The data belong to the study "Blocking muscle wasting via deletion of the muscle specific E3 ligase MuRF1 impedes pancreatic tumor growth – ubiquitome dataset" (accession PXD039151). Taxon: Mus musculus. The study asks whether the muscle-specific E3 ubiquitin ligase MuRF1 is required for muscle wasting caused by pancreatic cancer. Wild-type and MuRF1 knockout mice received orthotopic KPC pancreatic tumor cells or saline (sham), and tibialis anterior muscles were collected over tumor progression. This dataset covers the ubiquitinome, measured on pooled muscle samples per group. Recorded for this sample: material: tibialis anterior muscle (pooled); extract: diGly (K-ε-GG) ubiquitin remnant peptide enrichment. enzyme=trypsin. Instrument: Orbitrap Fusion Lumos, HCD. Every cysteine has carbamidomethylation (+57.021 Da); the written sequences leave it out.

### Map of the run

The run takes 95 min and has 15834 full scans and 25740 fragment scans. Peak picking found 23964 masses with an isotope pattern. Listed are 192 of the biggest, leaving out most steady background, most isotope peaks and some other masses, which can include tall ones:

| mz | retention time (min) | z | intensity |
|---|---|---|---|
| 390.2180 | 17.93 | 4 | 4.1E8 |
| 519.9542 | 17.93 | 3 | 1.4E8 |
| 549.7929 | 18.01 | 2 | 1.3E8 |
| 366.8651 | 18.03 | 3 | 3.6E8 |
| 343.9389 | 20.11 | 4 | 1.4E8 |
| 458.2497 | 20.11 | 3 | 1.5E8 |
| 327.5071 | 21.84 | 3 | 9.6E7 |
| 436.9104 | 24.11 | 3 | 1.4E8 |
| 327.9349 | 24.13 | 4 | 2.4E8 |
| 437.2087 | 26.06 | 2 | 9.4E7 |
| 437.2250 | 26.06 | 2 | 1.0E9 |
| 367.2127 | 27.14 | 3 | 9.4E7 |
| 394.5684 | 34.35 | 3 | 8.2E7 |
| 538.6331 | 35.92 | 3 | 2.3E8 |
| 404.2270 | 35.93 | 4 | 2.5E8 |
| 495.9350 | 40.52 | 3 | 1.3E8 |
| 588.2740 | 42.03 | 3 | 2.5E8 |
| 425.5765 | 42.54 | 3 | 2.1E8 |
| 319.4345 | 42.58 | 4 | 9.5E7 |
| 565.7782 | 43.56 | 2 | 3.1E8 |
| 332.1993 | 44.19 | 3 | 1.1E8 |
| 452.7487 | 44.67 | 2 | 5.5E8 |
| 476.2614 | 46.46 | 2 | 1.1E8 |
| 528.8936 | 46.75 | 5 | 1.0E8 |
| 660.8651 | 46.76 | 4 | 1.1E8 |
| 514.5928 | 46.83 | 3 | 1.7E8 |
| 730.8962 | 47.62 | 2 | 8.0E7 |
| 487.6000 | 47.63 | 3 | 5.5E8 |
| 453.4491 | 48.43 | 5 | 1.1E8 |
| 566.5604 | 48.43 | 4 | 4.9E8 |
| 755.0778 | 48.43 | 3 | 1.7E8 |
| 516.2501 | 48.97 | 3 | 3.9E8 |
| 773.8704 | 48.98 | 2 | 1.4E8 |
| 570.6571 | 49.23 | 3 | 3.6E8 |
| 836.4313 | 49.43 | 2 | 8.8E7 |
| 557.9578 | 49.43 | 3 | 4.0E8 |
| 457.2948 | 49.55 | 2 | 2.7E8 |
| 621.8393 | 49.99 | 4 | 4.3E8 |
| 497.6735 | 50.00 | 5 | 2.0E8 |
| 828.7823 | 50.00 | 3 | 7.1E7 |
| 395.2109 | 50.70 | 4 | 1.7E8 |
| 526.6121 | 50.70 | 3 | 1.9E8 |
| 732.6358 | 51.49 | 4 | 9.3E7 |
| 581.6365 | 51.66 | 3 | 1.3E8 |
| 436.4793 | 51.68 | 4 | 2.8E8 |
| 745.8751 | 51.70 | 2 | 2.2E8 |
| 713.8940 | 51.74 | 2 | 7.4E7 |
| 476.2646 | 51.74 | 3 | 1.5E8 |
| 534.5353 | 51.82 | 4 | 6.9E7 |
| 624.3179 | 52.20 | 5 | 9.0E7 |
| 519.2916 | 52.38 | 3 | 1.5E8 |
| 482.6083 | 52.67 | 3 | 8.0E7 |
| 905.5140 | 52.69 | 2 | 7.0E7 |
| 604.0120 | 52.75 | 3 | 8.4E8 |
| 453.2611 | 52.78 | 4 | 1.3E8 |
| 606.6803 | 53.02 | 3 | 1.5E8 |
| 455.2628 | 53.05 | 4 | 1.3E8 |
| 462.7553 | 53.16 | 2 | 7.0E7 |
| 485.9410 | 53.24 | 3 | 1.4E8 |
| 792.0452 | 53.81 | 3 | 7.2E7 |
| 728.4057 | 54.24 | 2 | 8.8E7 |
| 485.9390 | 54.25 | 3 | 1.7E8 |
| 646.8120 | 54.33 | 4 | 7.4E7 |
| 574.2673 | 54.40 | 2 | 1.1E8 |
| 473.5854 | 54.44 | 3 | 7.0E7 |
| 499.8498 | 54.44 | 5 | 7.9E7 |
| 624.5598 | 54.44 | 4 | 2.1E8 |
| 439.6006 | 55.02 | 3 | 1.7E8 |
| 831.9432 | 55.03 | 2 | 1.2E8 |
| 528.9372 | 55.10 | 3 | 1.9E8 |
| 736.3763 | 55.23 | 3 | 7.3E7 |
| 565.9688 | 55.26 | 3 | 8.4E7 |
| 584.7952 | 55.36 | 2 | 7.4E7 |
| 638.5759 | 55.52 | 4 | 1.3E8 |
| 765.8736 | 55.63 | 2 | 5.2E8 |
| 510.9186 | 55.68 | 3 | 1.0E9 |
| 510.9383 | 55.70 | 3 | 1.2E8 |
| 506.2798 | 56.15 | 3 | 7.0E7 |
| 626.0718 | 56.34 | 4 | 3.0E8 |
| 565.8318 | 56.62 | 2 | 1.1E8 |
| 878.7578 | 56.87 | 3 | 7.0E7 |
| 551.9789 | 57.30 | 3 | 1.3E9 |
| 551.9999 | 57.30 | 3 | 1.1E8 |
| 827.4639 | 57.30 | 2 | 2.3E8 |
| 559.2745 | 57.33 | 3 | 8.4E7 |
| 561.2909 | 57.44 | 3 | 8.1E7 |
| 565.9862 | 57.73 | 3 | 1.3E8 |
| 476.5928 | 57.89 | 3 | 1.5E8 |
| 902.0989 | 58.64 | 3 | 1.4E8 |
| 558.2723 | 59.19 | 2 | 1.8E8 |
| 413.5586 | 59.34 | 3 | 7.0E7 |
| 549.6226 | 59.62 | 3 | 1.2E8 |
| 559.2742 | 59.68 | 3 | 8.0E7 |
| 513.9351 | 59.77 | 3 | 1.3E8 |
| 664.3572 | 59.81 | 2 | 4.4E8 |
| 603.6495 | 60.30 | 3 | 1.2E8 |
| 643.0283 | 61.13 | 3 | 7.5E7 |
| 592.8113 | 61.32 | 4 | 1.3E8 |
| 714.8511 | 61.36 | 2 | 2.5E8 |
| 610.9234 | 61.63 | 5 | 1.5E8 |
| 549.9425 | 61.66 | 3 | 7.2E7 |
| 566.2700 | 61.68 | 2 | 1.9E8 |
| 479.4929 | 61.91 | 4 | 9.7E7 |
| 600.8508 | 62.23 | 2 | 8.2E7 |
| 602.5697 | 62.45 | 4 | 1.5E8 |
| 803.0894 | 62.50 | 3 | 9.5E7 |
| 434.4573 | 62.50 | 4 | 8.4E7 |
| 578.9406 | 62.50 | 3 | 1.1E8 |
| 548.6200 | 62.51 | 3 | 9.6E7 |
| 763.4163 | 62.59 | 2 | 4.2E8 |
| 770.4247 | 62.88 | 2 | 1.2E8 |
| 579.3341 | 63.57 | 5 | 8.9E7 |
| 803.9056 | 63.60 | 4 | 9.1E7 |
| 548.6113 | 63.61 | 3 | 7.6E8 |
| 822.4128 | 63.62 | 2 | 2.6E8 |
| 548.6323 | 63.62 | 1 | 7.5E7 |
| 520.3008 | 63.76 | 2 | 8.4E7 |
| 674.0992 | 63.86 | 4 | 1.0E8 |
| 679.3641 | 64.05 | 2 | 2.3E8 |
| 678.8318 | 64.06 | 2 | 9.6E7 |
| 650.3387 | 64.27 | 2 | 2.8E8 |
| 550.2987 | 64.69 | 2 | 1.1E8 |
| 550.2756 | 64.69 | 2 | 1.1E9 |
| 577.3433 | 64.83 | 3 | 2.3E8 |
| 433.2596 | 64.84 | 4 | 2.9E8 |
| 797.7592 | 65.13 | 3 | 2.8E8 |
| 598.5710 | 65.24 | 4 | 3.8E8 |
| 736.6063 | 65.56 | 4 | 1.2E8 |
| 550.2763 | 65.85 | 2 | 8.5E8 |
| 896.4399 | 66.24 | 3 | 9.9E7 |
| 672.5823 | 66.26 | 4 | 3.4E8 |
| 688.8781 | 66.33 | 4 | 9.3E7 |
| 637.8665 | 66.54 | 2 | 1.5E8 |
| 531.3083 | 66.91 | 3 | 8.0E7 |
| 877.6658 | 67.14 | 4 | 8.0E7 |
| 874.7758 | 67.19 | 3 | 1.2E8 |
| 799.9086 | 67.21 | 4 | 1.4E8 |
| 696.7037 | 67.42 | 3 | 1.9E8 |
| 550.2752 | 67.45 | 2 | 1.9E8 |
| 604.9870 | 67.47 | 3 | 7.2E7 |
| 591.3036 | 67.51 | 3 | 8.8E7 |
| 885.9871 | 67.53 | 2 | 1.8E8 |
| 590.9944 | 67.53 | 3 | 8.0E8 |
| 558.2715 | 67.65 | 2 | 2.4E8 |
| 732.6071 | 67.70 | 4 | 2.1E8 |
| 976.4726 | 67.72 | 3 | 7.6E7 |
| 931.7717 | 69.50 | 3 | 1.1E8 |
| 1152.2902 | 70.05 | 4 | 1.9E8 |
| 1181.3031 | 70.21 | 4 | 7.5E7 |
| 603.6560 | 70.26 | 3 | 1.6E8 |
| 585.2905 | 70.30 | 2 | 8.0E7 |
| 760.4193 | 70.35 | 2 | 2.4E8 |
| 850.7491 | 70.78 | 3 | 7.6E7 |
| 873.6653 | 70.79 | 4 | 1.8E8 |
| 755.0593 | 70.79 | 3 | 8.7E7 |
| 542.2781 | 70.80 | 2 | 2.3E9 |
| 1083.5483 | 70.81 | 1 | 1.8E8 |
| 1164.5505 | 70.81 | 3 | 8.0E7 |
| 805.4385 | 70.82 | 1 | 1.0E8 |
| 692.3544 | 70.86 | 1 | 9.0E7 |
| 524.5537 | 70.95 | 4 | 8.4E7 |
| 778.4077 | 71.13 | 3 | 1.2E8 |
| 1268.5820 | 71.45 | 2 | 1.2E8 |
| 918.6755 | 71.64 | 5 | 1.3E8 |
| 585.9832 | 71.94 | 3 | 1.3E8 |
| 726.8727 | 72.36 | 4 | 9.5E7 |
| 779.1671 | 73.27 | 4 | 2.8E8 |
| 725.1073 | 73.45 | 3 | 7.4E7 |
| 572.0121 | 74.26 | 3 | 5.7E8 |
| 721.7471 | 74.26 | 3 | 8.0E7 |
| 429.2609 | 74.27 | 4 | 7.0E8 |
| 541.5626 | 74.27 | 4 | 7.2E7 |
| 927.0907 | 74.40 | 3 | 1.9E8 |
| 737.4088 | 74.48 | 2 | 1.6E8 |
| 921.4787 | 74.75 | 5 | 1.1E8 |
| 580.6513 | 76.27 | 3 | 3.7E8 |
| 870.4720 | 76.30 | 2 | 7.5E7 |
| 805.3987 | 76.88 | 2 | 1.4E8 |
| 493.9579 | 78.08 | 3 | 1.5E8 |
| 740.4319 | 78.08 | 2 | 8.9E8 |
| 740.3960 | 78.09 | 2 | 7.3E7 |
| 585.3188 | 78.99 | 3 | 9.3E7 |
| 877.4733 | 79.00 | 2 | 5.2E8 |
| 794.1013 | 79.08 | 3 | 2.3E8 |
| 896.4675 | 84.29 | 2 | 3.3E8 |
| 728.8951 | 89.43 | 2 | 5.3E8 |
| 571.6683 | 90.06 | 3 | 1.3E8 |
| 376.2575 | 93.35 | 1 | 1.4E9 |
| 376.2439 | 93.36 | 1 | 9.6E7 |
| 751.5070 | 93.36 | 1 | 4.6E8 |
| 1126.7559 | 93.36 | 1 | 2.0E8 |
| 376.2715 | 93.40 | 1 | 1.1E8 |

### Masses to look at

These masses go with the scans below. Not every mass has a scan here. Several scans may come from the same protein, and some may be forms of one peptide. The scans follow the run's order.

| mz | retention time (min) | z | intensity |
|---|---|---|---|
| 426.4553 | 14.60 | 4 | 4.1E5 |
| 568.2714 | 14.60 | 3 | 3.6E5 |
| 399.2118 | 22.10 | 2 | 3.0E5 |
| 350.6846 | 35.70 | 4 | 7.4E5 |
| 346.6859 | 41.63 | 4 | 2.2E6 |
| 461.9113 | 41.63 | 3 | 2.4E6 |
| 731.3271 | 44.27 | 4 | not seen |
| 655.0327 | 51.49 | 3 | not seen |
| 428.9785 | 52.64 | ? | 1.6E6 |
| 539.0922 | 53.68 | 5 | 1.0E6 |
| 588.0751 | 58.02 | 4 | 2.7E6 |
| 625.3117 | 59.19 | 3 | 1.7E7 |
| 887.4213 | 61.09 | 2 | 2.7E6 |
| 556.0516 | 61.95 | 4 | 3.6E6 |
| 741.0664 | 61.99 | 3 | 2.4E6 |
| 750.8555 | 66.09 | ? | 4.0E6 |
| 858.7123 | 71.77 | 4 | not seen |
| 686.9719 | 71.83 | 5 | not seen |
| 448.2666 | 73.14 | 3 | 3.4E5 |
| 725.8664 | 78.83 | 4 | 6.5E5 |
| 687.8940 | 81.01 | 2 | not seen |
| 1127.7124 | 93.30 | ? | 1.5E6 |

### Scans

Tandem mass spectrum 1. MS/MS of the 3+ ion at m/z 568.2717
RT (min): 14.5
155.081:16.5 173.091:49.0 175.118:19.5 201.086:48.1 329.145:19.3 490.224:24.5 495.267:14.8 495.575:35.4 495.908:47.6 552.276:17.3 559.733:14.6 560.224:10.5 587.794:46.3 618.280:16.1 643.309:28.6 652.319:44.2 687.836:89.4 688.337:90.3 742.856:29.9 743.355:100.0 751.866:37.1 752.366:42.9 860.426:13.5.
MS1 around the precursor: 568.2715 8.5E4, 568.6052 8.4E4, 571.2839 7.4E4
Top candidate: AEQAEADKK[GG]QAEDR (confidence 0.85) / AEQAEADK[GG]KQAEDR (confidence 0.15)
Same sequence; the site is what is uncertain.
Fragment ions, assuming the first: {"173.091": "a2", "175.118": "y1", "201.086": "b2", "329.145": "b3", "490.224": "y4", "552.276": "y8^2", "587.794": "y9^2", "618.280": "y5", "643.309": "y10-H2O^2", "652.319": "y10^2", "687.836": "y11^2", "688.337": "y11^2 13C", "742.856": "y12-H2O^2", "743.355": "y12-NH3^2", "751.866": "y12^2", "752.366": "y12^2 13C", "860.426": "y6"}

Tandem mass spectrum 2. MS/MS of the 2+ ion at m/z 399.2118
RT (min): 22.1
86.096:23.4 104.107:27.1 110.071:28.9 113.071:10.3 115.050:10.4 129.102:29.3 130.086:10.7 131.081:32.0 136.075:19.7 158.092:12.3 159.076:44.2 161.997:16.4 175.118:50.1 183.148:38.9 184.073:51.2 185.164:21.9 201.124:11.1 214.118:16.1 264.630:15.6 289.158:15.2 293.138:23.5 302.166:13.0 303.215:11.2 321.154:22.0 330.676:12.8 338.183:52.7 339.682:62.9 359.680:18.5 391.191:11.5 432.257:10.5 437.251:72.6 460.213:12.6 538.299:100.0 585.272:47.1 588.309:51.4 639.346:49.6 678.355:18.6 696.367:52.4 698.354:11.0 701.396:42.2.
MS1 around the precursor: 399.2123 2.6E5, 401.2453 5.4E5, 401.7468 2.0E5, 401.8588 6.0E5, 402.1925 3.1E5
Top candidate: TGTTVYR (confidence 0.99)
Fragment ions: {"131.081": "a2", "136.075": "Y immonium", "158.092": "y1-NH3", "159.076": "b2", "175.118": "y1", "201.124": "internal TV", "321.154": "y2-NH3", "338.183": "y2", "339.682": "y6-H2O^2", "437.251": "y3", "538.299": "y4", "639.346": "y5", "678.355": "y6-H2O", "696.367": "y6"}

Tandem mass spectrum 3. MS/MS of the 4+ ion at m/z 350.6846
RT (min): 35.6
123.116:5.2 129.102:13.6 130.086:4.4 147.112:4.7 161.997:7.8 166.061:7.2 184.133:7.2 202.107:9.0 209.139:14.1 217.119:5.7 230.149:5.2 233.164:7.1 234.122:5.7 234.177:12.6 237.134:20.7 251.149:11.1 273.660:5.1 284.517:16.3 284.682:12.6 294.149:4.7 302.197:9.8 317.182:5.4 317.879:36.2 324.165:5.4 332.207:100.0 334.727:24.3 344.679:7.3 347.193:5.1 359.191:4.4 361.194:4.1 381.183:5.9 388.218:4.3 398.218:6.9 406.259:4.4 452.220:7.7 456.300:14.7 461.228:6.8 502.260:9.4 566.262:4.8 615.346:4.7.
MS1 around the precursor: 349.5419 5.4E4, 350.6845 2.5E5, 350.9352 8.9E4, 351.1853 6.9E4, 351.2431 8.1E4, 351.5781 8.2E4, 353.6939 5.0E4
Top candidate: FIHVSHLNASM[Oxidation]K (confidence 0.90)
Fragment ions: {"129.102": "y1-H2O", "130.086": "y1-NH3", "147.112": "y1", "230.149": "y2-CH4SO", "233.164": "a2", "294.149": "y2", "317.182": "y3-CH4SO", "361.194": "b6^2", "381.183": "y3", "388.218": "y4-CH4SO", "398.218": "b3", "452.220": "y4", "502.260": "y5-CH4SO", "566.262": "y5", "615.346": "y6-CH4SO"}

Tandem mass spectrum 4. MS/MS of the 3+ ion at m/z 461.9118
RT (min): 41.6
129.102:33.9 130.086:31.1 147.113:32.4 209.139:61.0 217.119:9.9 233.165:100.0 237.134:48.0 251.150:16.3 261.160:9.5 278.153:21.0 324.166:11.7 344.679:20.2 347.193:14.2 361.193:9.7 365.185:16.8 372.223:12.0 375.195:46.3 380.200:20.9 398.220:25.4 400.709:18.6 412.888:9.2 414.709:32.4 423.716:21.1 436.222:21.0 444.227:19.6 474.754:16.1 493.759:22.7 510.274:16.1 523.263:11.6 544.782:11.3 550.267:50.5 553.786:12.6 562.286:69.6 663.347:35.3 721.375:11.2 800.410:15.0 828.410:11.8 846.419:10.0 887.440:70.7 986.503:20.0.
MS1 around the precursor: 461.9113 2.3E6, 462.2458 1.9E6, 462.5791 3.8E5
Relative to scan 3, this peptide measures about 16.00 Da lighter. The peaks in common include that scan's b3, b6^2 and y1. Moved by the same mass: scan 3's y2 to 278.153, y3 to 365.185, y4 to 436.222, y5 to 550.267.
Top candidate: FIHVSHLNASMK (confidence 0.99)
Fragment ions: {"129.102": "y1-H2O", "130.086": "y1-NH3", "147.113": "y1", "209.139": "internal HV-CO", "233.165": "a2", "237.134": "internal HV", "251.150": "internal IH", "261.160": "b2", "278.153": "y2", "324.166": "internal HVS", "361.193": "b6^2", "365.185": "y3", "375.195": "y10^3", "398.220": "b3", "400.709": "y7^2", "412.888": "y11^3", "436.222": "y4", "444.227": "y8^2", "474.754": "b8^2", "493.759": "y9^2", "510.274": "b9^2", "544.782": "b10-H2O^2", "550.267": "y5", "553.786": "b10^2", "562.286": "y10^2", "663.347": "y6", "721.375": "b6", "800.410": "y7", "887.440": "y8", "986.503": "y9"}

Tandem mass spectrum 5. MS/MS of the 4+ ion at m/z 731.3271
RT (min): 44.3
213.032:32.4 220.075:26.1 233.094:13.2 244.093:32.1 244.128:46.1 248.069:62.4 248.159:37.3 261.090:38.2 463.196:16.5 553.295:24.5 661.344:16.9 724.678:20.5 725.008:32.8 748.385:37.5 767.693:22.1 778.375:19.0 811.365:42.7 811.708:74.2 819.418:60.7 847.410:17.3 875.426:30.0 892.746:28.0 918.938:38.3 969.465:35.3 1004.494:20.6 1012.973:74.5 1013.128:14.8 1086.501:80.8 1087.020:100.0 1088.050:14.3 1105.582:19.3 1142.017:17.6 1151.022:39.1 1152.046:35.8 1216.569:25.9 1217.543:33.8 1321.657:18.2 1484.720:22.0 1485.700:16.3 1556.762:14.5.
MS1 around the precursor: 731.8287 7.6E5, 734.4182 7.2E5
Top candidate: SCSGVMEFSTSGHAYTDTGKASGNLETK (confidence 0.99)
Fragment ions: {"220.075": "a2", "233.094": "internal ME-CO", "244.128": "internal SGV", "248.069": "b2", "248.159": "y2", "261.090": "internal ME", "553.295": "y11^2", "661.344": "y6", "724.678": "y21^3", "725.008": "y21^3 13C", "748.385": "y7", "767.693": "y22^3", "778.375": "y15^2", "811.365": "y23^3", "819.418": "y8", "875.426": "y17^2", "918.938": "y18^2", "969.465": "y19^2", "1012.973": "y20^2", "1086.501": "y21^2", "1105.582": "y11", "1142.017": "y22-H2O^2", "1151.022": "y22^2", "1216.569": "y23^2", "1321.657": "y13", "1484.720": "y14"}

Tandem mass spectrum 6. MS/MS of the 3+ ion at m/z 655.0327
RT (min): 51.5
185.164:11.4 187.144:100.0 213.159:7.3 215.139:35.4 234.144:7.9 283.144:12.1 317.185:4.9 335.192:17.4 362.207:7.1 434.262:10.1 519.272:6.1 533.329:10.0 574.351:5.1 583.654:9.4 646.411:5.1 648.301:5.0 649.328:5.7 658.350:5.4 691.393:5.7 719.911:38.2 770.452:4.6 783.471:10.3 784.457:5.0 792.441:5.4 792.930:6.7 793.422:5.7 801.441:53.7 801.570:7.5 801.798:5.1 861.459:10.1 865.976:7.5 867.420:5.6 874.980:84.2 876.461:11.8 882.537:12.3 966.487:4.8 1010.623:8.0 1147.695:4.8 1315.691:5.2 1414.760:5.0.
Top candidate: TLFYGSFHKVHIVVTSK (confidence 0.99)
Fragment ions: {"185.164": "internal IV-CO", "187.144": "a2", "213.159": "internal IV", "215.139": "b2", "234.144": "y2", "317.185": "y3-H2O", "335.192": "y3", "362.207": "b3", "434.262": "y4", "533.329": "y5", "574.351": "y10^2", "583.654": "y15^3", "646.411": "y6", "691.393": "y12^2", "719.911": "y13^2", "783.471": "y7", "792.441": "y14-H2O^2", "792.930": "y14-NH3^2", "801.441": "y14^2", "865.976": "y15-H2O^2", "874.980": "y15^2", "882.537": "y8", "1010.623": "y9", "1147.695": "y10"}

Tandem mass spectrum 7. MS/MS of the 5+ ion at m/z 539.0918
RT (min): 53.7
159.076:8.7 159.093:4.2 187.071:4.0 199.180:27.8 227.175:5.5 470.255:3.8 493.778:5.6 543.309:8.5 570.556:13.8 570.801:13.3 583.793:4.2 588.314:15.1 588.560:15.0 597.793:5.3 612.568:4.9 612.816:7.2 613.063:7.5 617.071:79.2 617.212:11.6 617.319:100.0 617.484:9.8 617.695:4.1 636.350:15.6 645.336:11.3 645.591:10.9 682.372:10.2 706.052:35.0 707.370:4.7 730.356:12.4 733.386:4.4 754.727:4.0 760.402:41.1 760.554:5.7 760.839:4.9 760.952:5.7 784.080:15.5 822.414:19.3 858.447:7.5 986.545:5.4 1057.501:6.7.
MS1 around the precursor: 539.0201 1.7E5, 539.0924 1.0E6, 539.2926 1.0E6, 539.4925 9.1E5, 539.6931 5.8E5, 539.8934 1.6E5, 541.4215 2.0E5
Top candidate: LIDAYAFRIYGHWVKKGQQQNR (confidence 0.99)
Fragment ions: {"159.093": "W immonium", "199.180": "a2", "227.175": "b2", "470.255": "y11^3", "493.778": "y8^2", "543.309": "y9^2", "636.350": "y10^2", "682.372": "y16^3", "706.052": "y17^3", "730.356": "y6", "733.386": "y12^2", "760.402": "y18^3", "784.080": "y19^3", "822.414": "y20^3", "858.447": "y7", "986.545": "y8"}

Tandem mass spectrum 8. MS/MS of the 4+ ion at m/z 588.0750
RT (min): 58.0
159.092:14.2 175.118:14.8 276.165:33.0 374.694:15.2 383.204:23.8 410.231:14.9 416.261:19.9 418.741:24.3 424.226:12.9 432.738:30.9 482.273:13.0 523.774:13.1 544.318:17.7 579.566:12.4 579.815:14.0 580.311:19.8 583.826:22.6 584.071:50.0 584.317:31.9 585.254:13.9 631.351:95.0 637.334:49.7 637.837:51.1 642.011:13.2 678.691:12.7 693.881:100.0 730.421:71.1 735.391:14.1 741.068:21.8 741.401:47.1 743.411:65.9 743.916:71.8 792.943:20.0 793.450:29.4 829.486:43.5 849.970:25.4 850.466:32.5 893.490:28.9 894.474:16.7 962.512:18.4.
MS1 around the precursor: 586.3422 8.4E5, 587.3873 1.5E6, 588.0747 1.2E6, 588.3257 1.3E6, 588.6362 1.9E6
Top candidate: KAVQHSNVVINLIGREWETR (confidence 0.99)
Fragment ions: {"159.092": "W immonium", "175.118": "y1", "276.165": "y2", "374.694": "b7-NH3^2", "383.204": "b7^2", "424.226": "b8-NH3^2", "432.738": "b8^2", "482.273": "b9^2", "523.774": "y8^2", "580.311": "y9^2", "583.826": "precursor-NH3^4", "584.071": "precursor-NH3^4 13C", "584.317": "precursor-NH3^4 13C2", "637.334": "y10^2", "637.837": "y10^2 13C", "693.881": "y11^2", "741.068": "y19^3", "741.401": "y19^3 13C", "743.411": "y12^2", "743.916": "y12^2 13C", "792.943": "y13^2", "793.450": "y13^2 13C", "849.970": "y14^2", "850.466": "y14^2 13C", "893.490": "y15^2"}
Looks chimeric with: ETTSTTWQVVSQAVAR (3+), giving y4 416.261, y5 544.318, y6 631.351, y7 730.421, y8 829.486

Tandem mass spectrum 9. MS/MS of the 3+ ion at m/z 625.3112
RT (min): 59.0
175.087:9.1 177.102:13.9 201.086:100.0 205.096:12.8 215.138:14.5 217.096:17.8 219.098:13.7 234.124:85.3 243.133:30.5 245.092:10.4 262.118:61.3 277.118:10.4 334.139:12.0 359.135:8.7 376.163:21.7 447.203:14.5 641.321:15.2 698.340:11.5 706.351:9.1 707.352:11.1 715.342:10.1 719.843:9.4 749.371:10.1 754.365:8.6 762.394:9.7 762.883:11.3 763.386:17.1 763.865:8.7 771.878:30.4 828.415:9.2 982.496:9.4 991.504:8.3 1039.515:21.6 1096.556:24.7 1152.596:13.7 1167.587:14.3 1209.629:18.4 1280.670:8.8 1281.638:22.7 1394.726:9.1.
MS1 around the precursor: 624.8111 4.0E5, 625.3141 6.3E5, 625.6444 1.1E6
Top candidate: NFNAGGHK[GG]VGLGFELEA (confidence 0.99)
Fragment ions: {"177.102": "internal GF-CO", "201.086": "y2-H2O", "205.096": "internal GF", "215.138": "internal EL-CO", "219.098": "y2", "234.124": "a2", "243.133": "internal EL", "245.092": "b2-NH3", "262.118": "b2", "277.118": "internal FE", "334.139": "internal GFE", "359.135": "b3-NH3", "376.163": "b3", "447.203": "b4", "698.340": "b13-H2O^2", "707.352": "b13^2", "762.883": "b14-H2O^2", "763.386": "b14-H2O^2 13C", "771.878": "b14^2", "828.415": "b15^2", "1039.515": "b9", "1209.629": "b11"}

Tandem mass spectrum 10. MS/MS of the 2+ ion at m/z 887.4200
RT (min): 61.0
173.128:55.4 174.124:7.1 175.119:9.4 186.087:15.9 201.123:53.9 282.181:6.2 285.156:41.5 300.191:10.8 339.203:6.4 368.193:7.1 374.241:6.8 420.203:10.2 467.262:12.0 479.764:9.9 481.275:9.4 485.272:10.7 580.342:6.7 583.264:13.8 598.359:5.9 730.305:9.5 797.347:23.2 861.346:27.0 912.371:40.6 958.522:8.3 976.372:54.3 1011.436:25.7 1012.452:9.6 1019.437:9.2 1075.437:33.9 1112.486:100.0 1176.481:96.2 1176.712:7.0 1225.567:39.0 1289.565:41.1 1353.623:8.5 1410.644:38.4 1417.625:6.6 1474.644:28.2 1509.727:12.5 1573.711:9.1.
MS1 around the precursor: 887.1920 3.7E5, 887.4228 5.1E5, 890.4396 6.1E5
Top candidate: TVVGQITVDMM[Oxidation]YGGMR (confidence 0.85) / TVVGQITVDM[Oxidation]MYGGMR (confidence 0.10)
Same sequence; the site is what is uncertain.
Fragment ions, assuming the first: {"173.128": "a2", "175.119": "y1", "186.087": "internal GQ", "201.123": "b2", "282.181": "b3-H2O", "285.156": "internal VGQ", "300.191": "b3", "339.203": "b4-H2O", "420.203": "y4", "467.262": "b5-H2O", "485.272": "b5", "580.342": "b6-H2O", "583.264": "y5", "598.359": "b6", "730.305": "y6", "797.347": "y7-CH4SO", "861.346": "y7", "912.371": "y8-CH4SO", "976.372": "y8", "1011.436": "y9-CH4SO", "1075.437": "y9", "1112.486": "y10-CH4SO", "1176.481": "y10", "1225.567": "y11-CH4SO", "1289.565": "y11", "1353.623": "y12-CH4SO", "1410.644": "y13-CH4SO", "1417.625": "y12", "1474.644": "y13", "1573.711": "y14"}

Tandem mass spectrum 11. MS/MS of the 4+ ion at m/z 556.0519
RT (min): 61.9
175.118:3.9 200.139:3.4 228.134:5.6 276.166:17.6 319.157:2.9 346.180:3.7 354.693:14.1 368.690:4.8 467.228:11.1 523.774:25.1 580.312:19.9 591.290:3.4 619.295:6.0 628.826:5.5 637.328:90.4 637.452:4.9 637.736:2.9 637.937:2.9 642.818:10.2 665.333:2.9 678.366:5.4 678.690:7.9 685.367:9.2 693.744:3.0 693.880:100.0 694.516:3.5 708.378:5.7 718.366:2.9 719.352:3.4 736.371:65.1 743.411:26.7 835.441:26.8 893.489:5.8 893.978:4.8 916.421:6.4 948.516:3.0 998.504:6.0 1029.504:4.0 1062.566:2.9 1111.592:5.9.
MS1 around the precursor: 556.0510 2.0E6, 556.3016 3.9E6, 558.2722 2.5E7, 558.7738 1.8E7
Compared with scan 8, the neutral mass is about 128.09 Da lighter. Shared peaks include scan 8's y1, y2, y8^2, y9^2, y10^2, y11^2, y12^2 and y15^2. Moved by the same mass, divided by the ion's charge: that scan's b7^2 to 319.157 (b6^2 here), b8^2 to 368.690 (b7^2 here).
Top candidate: AVQHSNVVINLIGREWETR (confidence 0.99)
Fragment ions: {"175.118": "y1", "200.139": "internal VQ-CO", "228.134": "internal VQ", "276.166": "y2", "319.157": "b6^2", "368.690": "b7^2", "467.228": "y7^2", "523.774": "y8^2", "580.312": "y9^2", "591.290": "y4", "619.295": "b6-H2O", "628.826": "y10-NH3^2", "637.328": "y10^2", "685.367": "y11-NH3^2", "693.880": "y11^2", "708.378": "a7", "718.366": "b7-H2O", "719.352": "b7-NH3", "736.371": "b7", "743.411": "y12^2", "835.441": "b8", "893.489": "y15^2", "916.421": "y7-NH3", "948.516": "b9", "1029.504": "y8-NH3", "1062.566": "b10"}

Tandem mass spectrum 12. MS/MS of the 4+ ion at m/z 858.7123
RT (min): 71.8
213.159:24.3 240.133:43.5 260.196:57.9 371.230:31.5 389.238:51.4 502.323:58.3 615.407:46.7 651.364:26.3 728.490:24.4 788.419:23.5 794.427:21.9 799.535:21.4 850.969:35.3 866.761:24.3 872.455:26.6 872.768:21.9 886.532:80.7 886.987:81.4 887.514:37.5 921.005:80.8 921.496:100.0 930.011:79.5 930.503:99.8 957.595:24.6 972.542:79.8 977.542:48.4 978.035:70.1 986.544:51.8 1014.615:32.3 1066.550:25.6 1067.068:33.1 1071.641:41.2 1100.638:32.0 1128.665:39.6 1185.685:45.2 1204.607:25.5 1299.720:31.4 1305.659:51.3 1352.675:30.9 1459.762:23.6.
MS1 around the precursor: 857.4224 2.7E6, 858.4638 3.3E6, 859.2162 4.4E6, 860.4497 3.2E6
Top candidate: IVVHMAHALKPGEFGLASICNGGGGASALLIEKL with an M+1 precursor (confidence 0.75) / IVVHMAHALKPGEFGLASICN[Deamidated]GGGGASALLIEKL (confidence 0.05)
Deamidation and a 13C precursor both add about 1 Da.
Fragment ions, assuming the first: {"213.159": "b2", "260.196": "y2", "371.230": "y3-H2O", "389.238": "y3", "502.323": "y4", "615.407": "y5", "651.364": "b6", "728.490": "y6", "788.419": "b7", "794.427": "b15^2", "799.535": "y7", "850.969": "b16^2", "921.005": "b18-H2O^2", "921.496": "b18-NH3^2", "930.011": "b18^2", "957.595": "y9", "972.542": "b9", "977.542": "b19-H2O^2", "978.035": "b19-NH3^2", "986.544": "b19^2", "1014.615": "y10", "1066.550": "b20^2", "1071.641": "y11", "1100.638": "b10", "1128.665": "y12", "1185.685": "y13", "1299.720": "y14", "1459.762": "y15"}

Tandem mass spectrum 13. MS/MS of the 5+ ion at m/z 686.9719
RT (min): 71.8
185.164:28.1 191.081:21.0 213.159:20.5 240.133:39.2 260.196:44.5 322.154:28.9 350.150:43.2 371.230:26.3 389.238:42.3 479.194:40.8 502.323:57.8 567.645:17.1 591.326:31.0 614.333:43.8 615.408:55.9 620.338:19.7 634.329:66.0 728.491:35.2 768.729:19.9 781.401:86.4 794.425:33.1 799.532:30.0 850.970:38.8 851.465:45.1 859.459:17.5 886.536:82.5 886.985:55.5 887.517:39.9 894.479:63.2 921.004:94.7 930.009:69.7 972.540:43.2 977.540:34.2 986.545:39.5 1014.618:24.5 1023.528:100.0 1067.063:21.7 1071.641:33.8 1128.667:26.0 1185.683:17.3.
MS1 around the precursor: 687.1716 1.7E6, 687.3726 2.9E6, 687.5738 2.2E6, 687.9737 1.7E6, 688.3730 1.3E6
Top candidate: IVVHMAHALKPGEFGLASICNGGGGASALLIEKL (confidence 0.99)
Fragment ions: {"185.164": "a2", "213.159": "b2", "260.196": "y2", "371.230": "y3-H2O", "389.238": "y3", "502.323": "y4", "567.645": "b16^3", "591.326": "b17^3", "615.408": "y5", "620.338": "b18^3", "728.491": "y6", "794.425": "b15^2", "799.532": "y7", "850.970": "b16^2", "851.465": "b16^2 13C", "859.459": "b8", "921.004": "b18-H2O^2", "930.009": "b18^2", "972.540": "b9", "977.540": "b19-H2O^2", "986.545": "b19^2", "1014.618": "y10", "1071.641": "y11", "1128.667": "y12", "1185.683": "y13"}

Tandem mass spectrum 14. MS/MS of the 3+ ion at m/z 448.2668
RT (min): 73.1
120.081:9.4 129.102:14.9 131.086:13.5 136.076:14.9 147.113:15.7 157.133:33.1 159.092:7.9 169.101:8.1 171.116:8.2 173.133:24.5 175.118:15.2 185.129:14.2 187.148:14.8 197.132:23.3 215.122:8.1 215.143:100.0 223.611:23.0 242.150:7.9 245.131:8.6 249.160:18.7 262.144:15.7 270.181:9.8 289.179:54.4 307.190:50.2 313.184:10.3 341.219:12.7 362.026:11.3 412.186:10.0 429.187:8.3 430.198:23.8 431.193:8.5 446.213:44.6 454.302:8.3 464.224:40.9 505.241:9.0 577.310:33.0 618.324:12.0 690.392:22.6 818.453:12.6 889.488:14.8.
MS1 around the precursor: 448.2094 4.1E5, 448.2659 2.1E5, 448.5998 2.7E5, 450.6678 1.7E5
Top candidate: ALGVLAQLIW[Oxidation]SR (confidence 0.75)
Fragment ions: {"157.133": "a2", "159.092": "W immonium", "175.118": "y1", "185.129": "b2", "223.611": "y3-H2O^2", "242.150": "b3", "270.181": "internal LGV", "313.184": "internal LAQ", "341.219": "b4", "446.213": "y3-H2O", "454.302": "b5", "464.224": "y3", "577.310": "y4", "690.392": "y5", "818.453": "y6", "889.488": "y7"}

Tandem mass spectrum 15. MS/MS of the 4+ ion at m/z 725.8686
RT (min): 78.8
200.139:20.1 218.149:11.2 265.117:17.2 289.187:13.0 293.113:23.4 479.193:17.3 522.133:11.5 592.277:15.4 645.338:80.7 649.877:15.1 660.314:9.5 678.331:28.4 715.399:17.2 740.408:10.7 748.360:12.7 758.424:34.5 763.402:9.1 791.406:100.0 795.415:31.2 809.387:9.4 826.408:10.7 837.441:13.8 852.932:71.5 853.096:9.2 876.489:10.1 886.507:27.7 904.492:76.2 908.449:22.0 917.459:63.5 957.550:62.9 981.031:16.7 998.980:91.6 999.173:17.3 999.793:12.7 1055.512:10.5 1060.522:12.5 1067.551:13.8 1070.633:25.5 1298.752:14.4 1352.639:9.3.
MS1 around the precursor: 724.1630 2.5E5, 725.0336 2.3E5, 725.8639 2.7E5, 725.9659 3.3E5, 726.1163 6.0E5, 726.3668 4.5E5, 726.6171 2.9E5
Top candidate: AKYWELIYEDCMDLIAKLPCVAAK (confidence 0.99)
Fragment ions: {"200.139": "b2", "218.149": "y2", "265.117": "internal YE-CO", "289.187": "y3", "293.113": "internal YE", "479.193": "internal YWE", "522.133": "internal DCMD", "592.277": "internal YWEL", "645.338": "y6", "649.877": "y12^2", "660.314": "b5-H2O", "678.331": "b5", "715.399": "y13^2", "758.424": "y7", "791.406": "b6", "795.415": "y14^2", "852.932": "y15^2", "886.507": "y8", "904.492": "b7", "908.449": "y16-H2O^2", "917.459": "y16^2", "957.550": "y9", "998.980": "y17^2", "1055.512": "y18^2", "1067.551": "b8", "1070.633": "y10", "1298.752": "y12"}

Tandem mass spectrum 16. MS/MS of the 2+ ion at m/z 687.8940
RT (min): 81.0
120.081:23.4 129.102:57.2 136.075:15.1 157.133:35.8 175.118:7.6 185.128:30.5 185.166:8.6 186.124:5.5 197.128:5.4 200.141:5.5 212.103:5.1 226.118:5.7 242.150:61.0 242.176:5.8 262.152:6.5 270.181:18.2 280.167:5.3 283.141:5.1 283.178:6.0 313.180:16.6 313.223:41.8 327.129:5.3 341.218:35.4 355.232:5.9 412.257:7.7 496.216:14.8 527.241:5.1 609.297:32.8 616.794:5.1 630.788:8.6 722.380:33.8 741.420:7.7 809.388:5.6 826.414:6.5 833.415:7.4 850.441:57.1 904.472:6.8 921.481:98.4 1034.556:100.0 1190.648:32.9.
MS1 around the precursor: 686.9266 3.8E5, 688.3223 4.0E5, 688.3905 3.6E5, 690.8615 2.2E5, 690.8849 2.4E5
Top candidate: ALGVLSQLIW[Dioxidation]SR (confidence 0.80)
Fragment ions: {"157.133": "a2", "175.118": "y1", "185.128": "b2", "242.150": "b3", "262.152": "y2", "270.181": "internal LGV", "313.223": "a4", "341.218": "b4", "355.232": "internal QLI", "921.481": "y7", "1034.556": "y8", "1190.648": "y10"}

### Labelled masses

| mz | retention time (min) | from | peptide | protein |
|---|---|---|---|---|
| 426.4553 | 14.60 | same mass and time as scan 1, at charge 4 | AEQAEADKK[GG]QAEDR (site uncertain) | Tpm2 |
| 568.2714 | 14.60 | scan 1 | AEQAEADKK[GG]QAEDR (site uncertain) | Tpm2 |
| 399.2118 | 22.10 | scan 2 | TGTTVYR | Cd36 |
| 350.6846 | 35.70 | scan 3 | FIHVSHLNASM[Oxidation]K | Ndufa9 |
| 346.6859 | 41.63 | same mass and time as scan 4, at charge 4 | FIHVSHLNASMK | Ndufa9 |
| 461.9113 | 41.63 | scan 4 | FIHVSHLNASMK | Ndufa9 |
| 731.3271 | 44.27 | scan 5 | SCSGVMEFSTSGHAYTDTGKASGNLETK | a variant or close relative of Vdac3 |
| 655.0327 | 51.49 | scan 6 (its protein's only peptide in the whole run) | TLFYGSFHKVHIVVTSK | Col12a1 (rests on one peptide) |
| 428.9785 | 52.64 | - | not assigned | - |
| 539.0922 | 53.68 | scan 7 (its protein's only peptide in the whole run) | LIDAYAFRIYGHWVKKGQQQNR | Phkg1 (rests on one peptide) |
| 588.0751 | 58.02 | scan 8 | KAVQHSNVVINLIGREWETR | Ndufa9 |
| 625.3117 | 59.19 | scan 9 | NFNAGGHK[GG]VGLGFELEA | Vdac3 |
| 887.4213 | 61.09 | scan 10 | TVVGQITVDMM[Oxidation]YGGMR (site uncertain) | Cs |
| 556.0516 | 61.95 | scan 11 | AVQHSNVVINLIGREWETR | Ndufa9 |
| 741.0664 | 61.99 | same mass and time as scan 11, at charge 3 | AVQHSNVVINLIGREWETR | Ndufa9 |
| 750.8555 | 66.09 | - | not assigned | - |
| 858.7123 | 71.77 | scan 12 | IVVHMAHALKPGEFGLASICNGGGGASALLIEKL with an M+1 precursor (uncertain) | Acat1 |
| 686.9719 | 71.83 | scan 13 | IVVHMAHALKPGEFGLASICNGGGGASALLIEKL | Acat1 |
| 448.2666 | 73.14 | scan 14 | ALGVLAQLIW[Oxidation]SR (uncertain) | Cs, if the peptide is right |
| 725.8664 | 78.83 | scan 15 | AKYWELIYEDCMDLIAKLPCVAAK | Cs |
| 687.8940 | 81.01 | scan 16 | ALGVLSQLIW[Dioxidation]SR (uncertain) | a variant or close relative of Cs, if the peptide is right |
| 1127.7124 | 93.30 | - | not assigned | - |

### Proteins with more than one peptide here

- Scans 3, 4, 8 and 11: 3 peptides of NADH dehydrogenase [ubiquinone] 1 alpha subcomplex subunit 9, mitochondrial (Ndufa9, Q9DC69). These scans cover residues 118-137 and 164-175 of its 377 residues.
- Scans 5 and 9: 2 peptides of Non-selective voltage-gated ion channel VDAC3 (Vdac3, Q60931) or of its close relatives.
- Scans 10 and 15: 2 peptides of Citrate synthase, mitochondrial (Cs, Q9CZU6). These scans cover residues 58-73 and 192-215 of its 464 residues. Scans 14 and 16 may belong here too.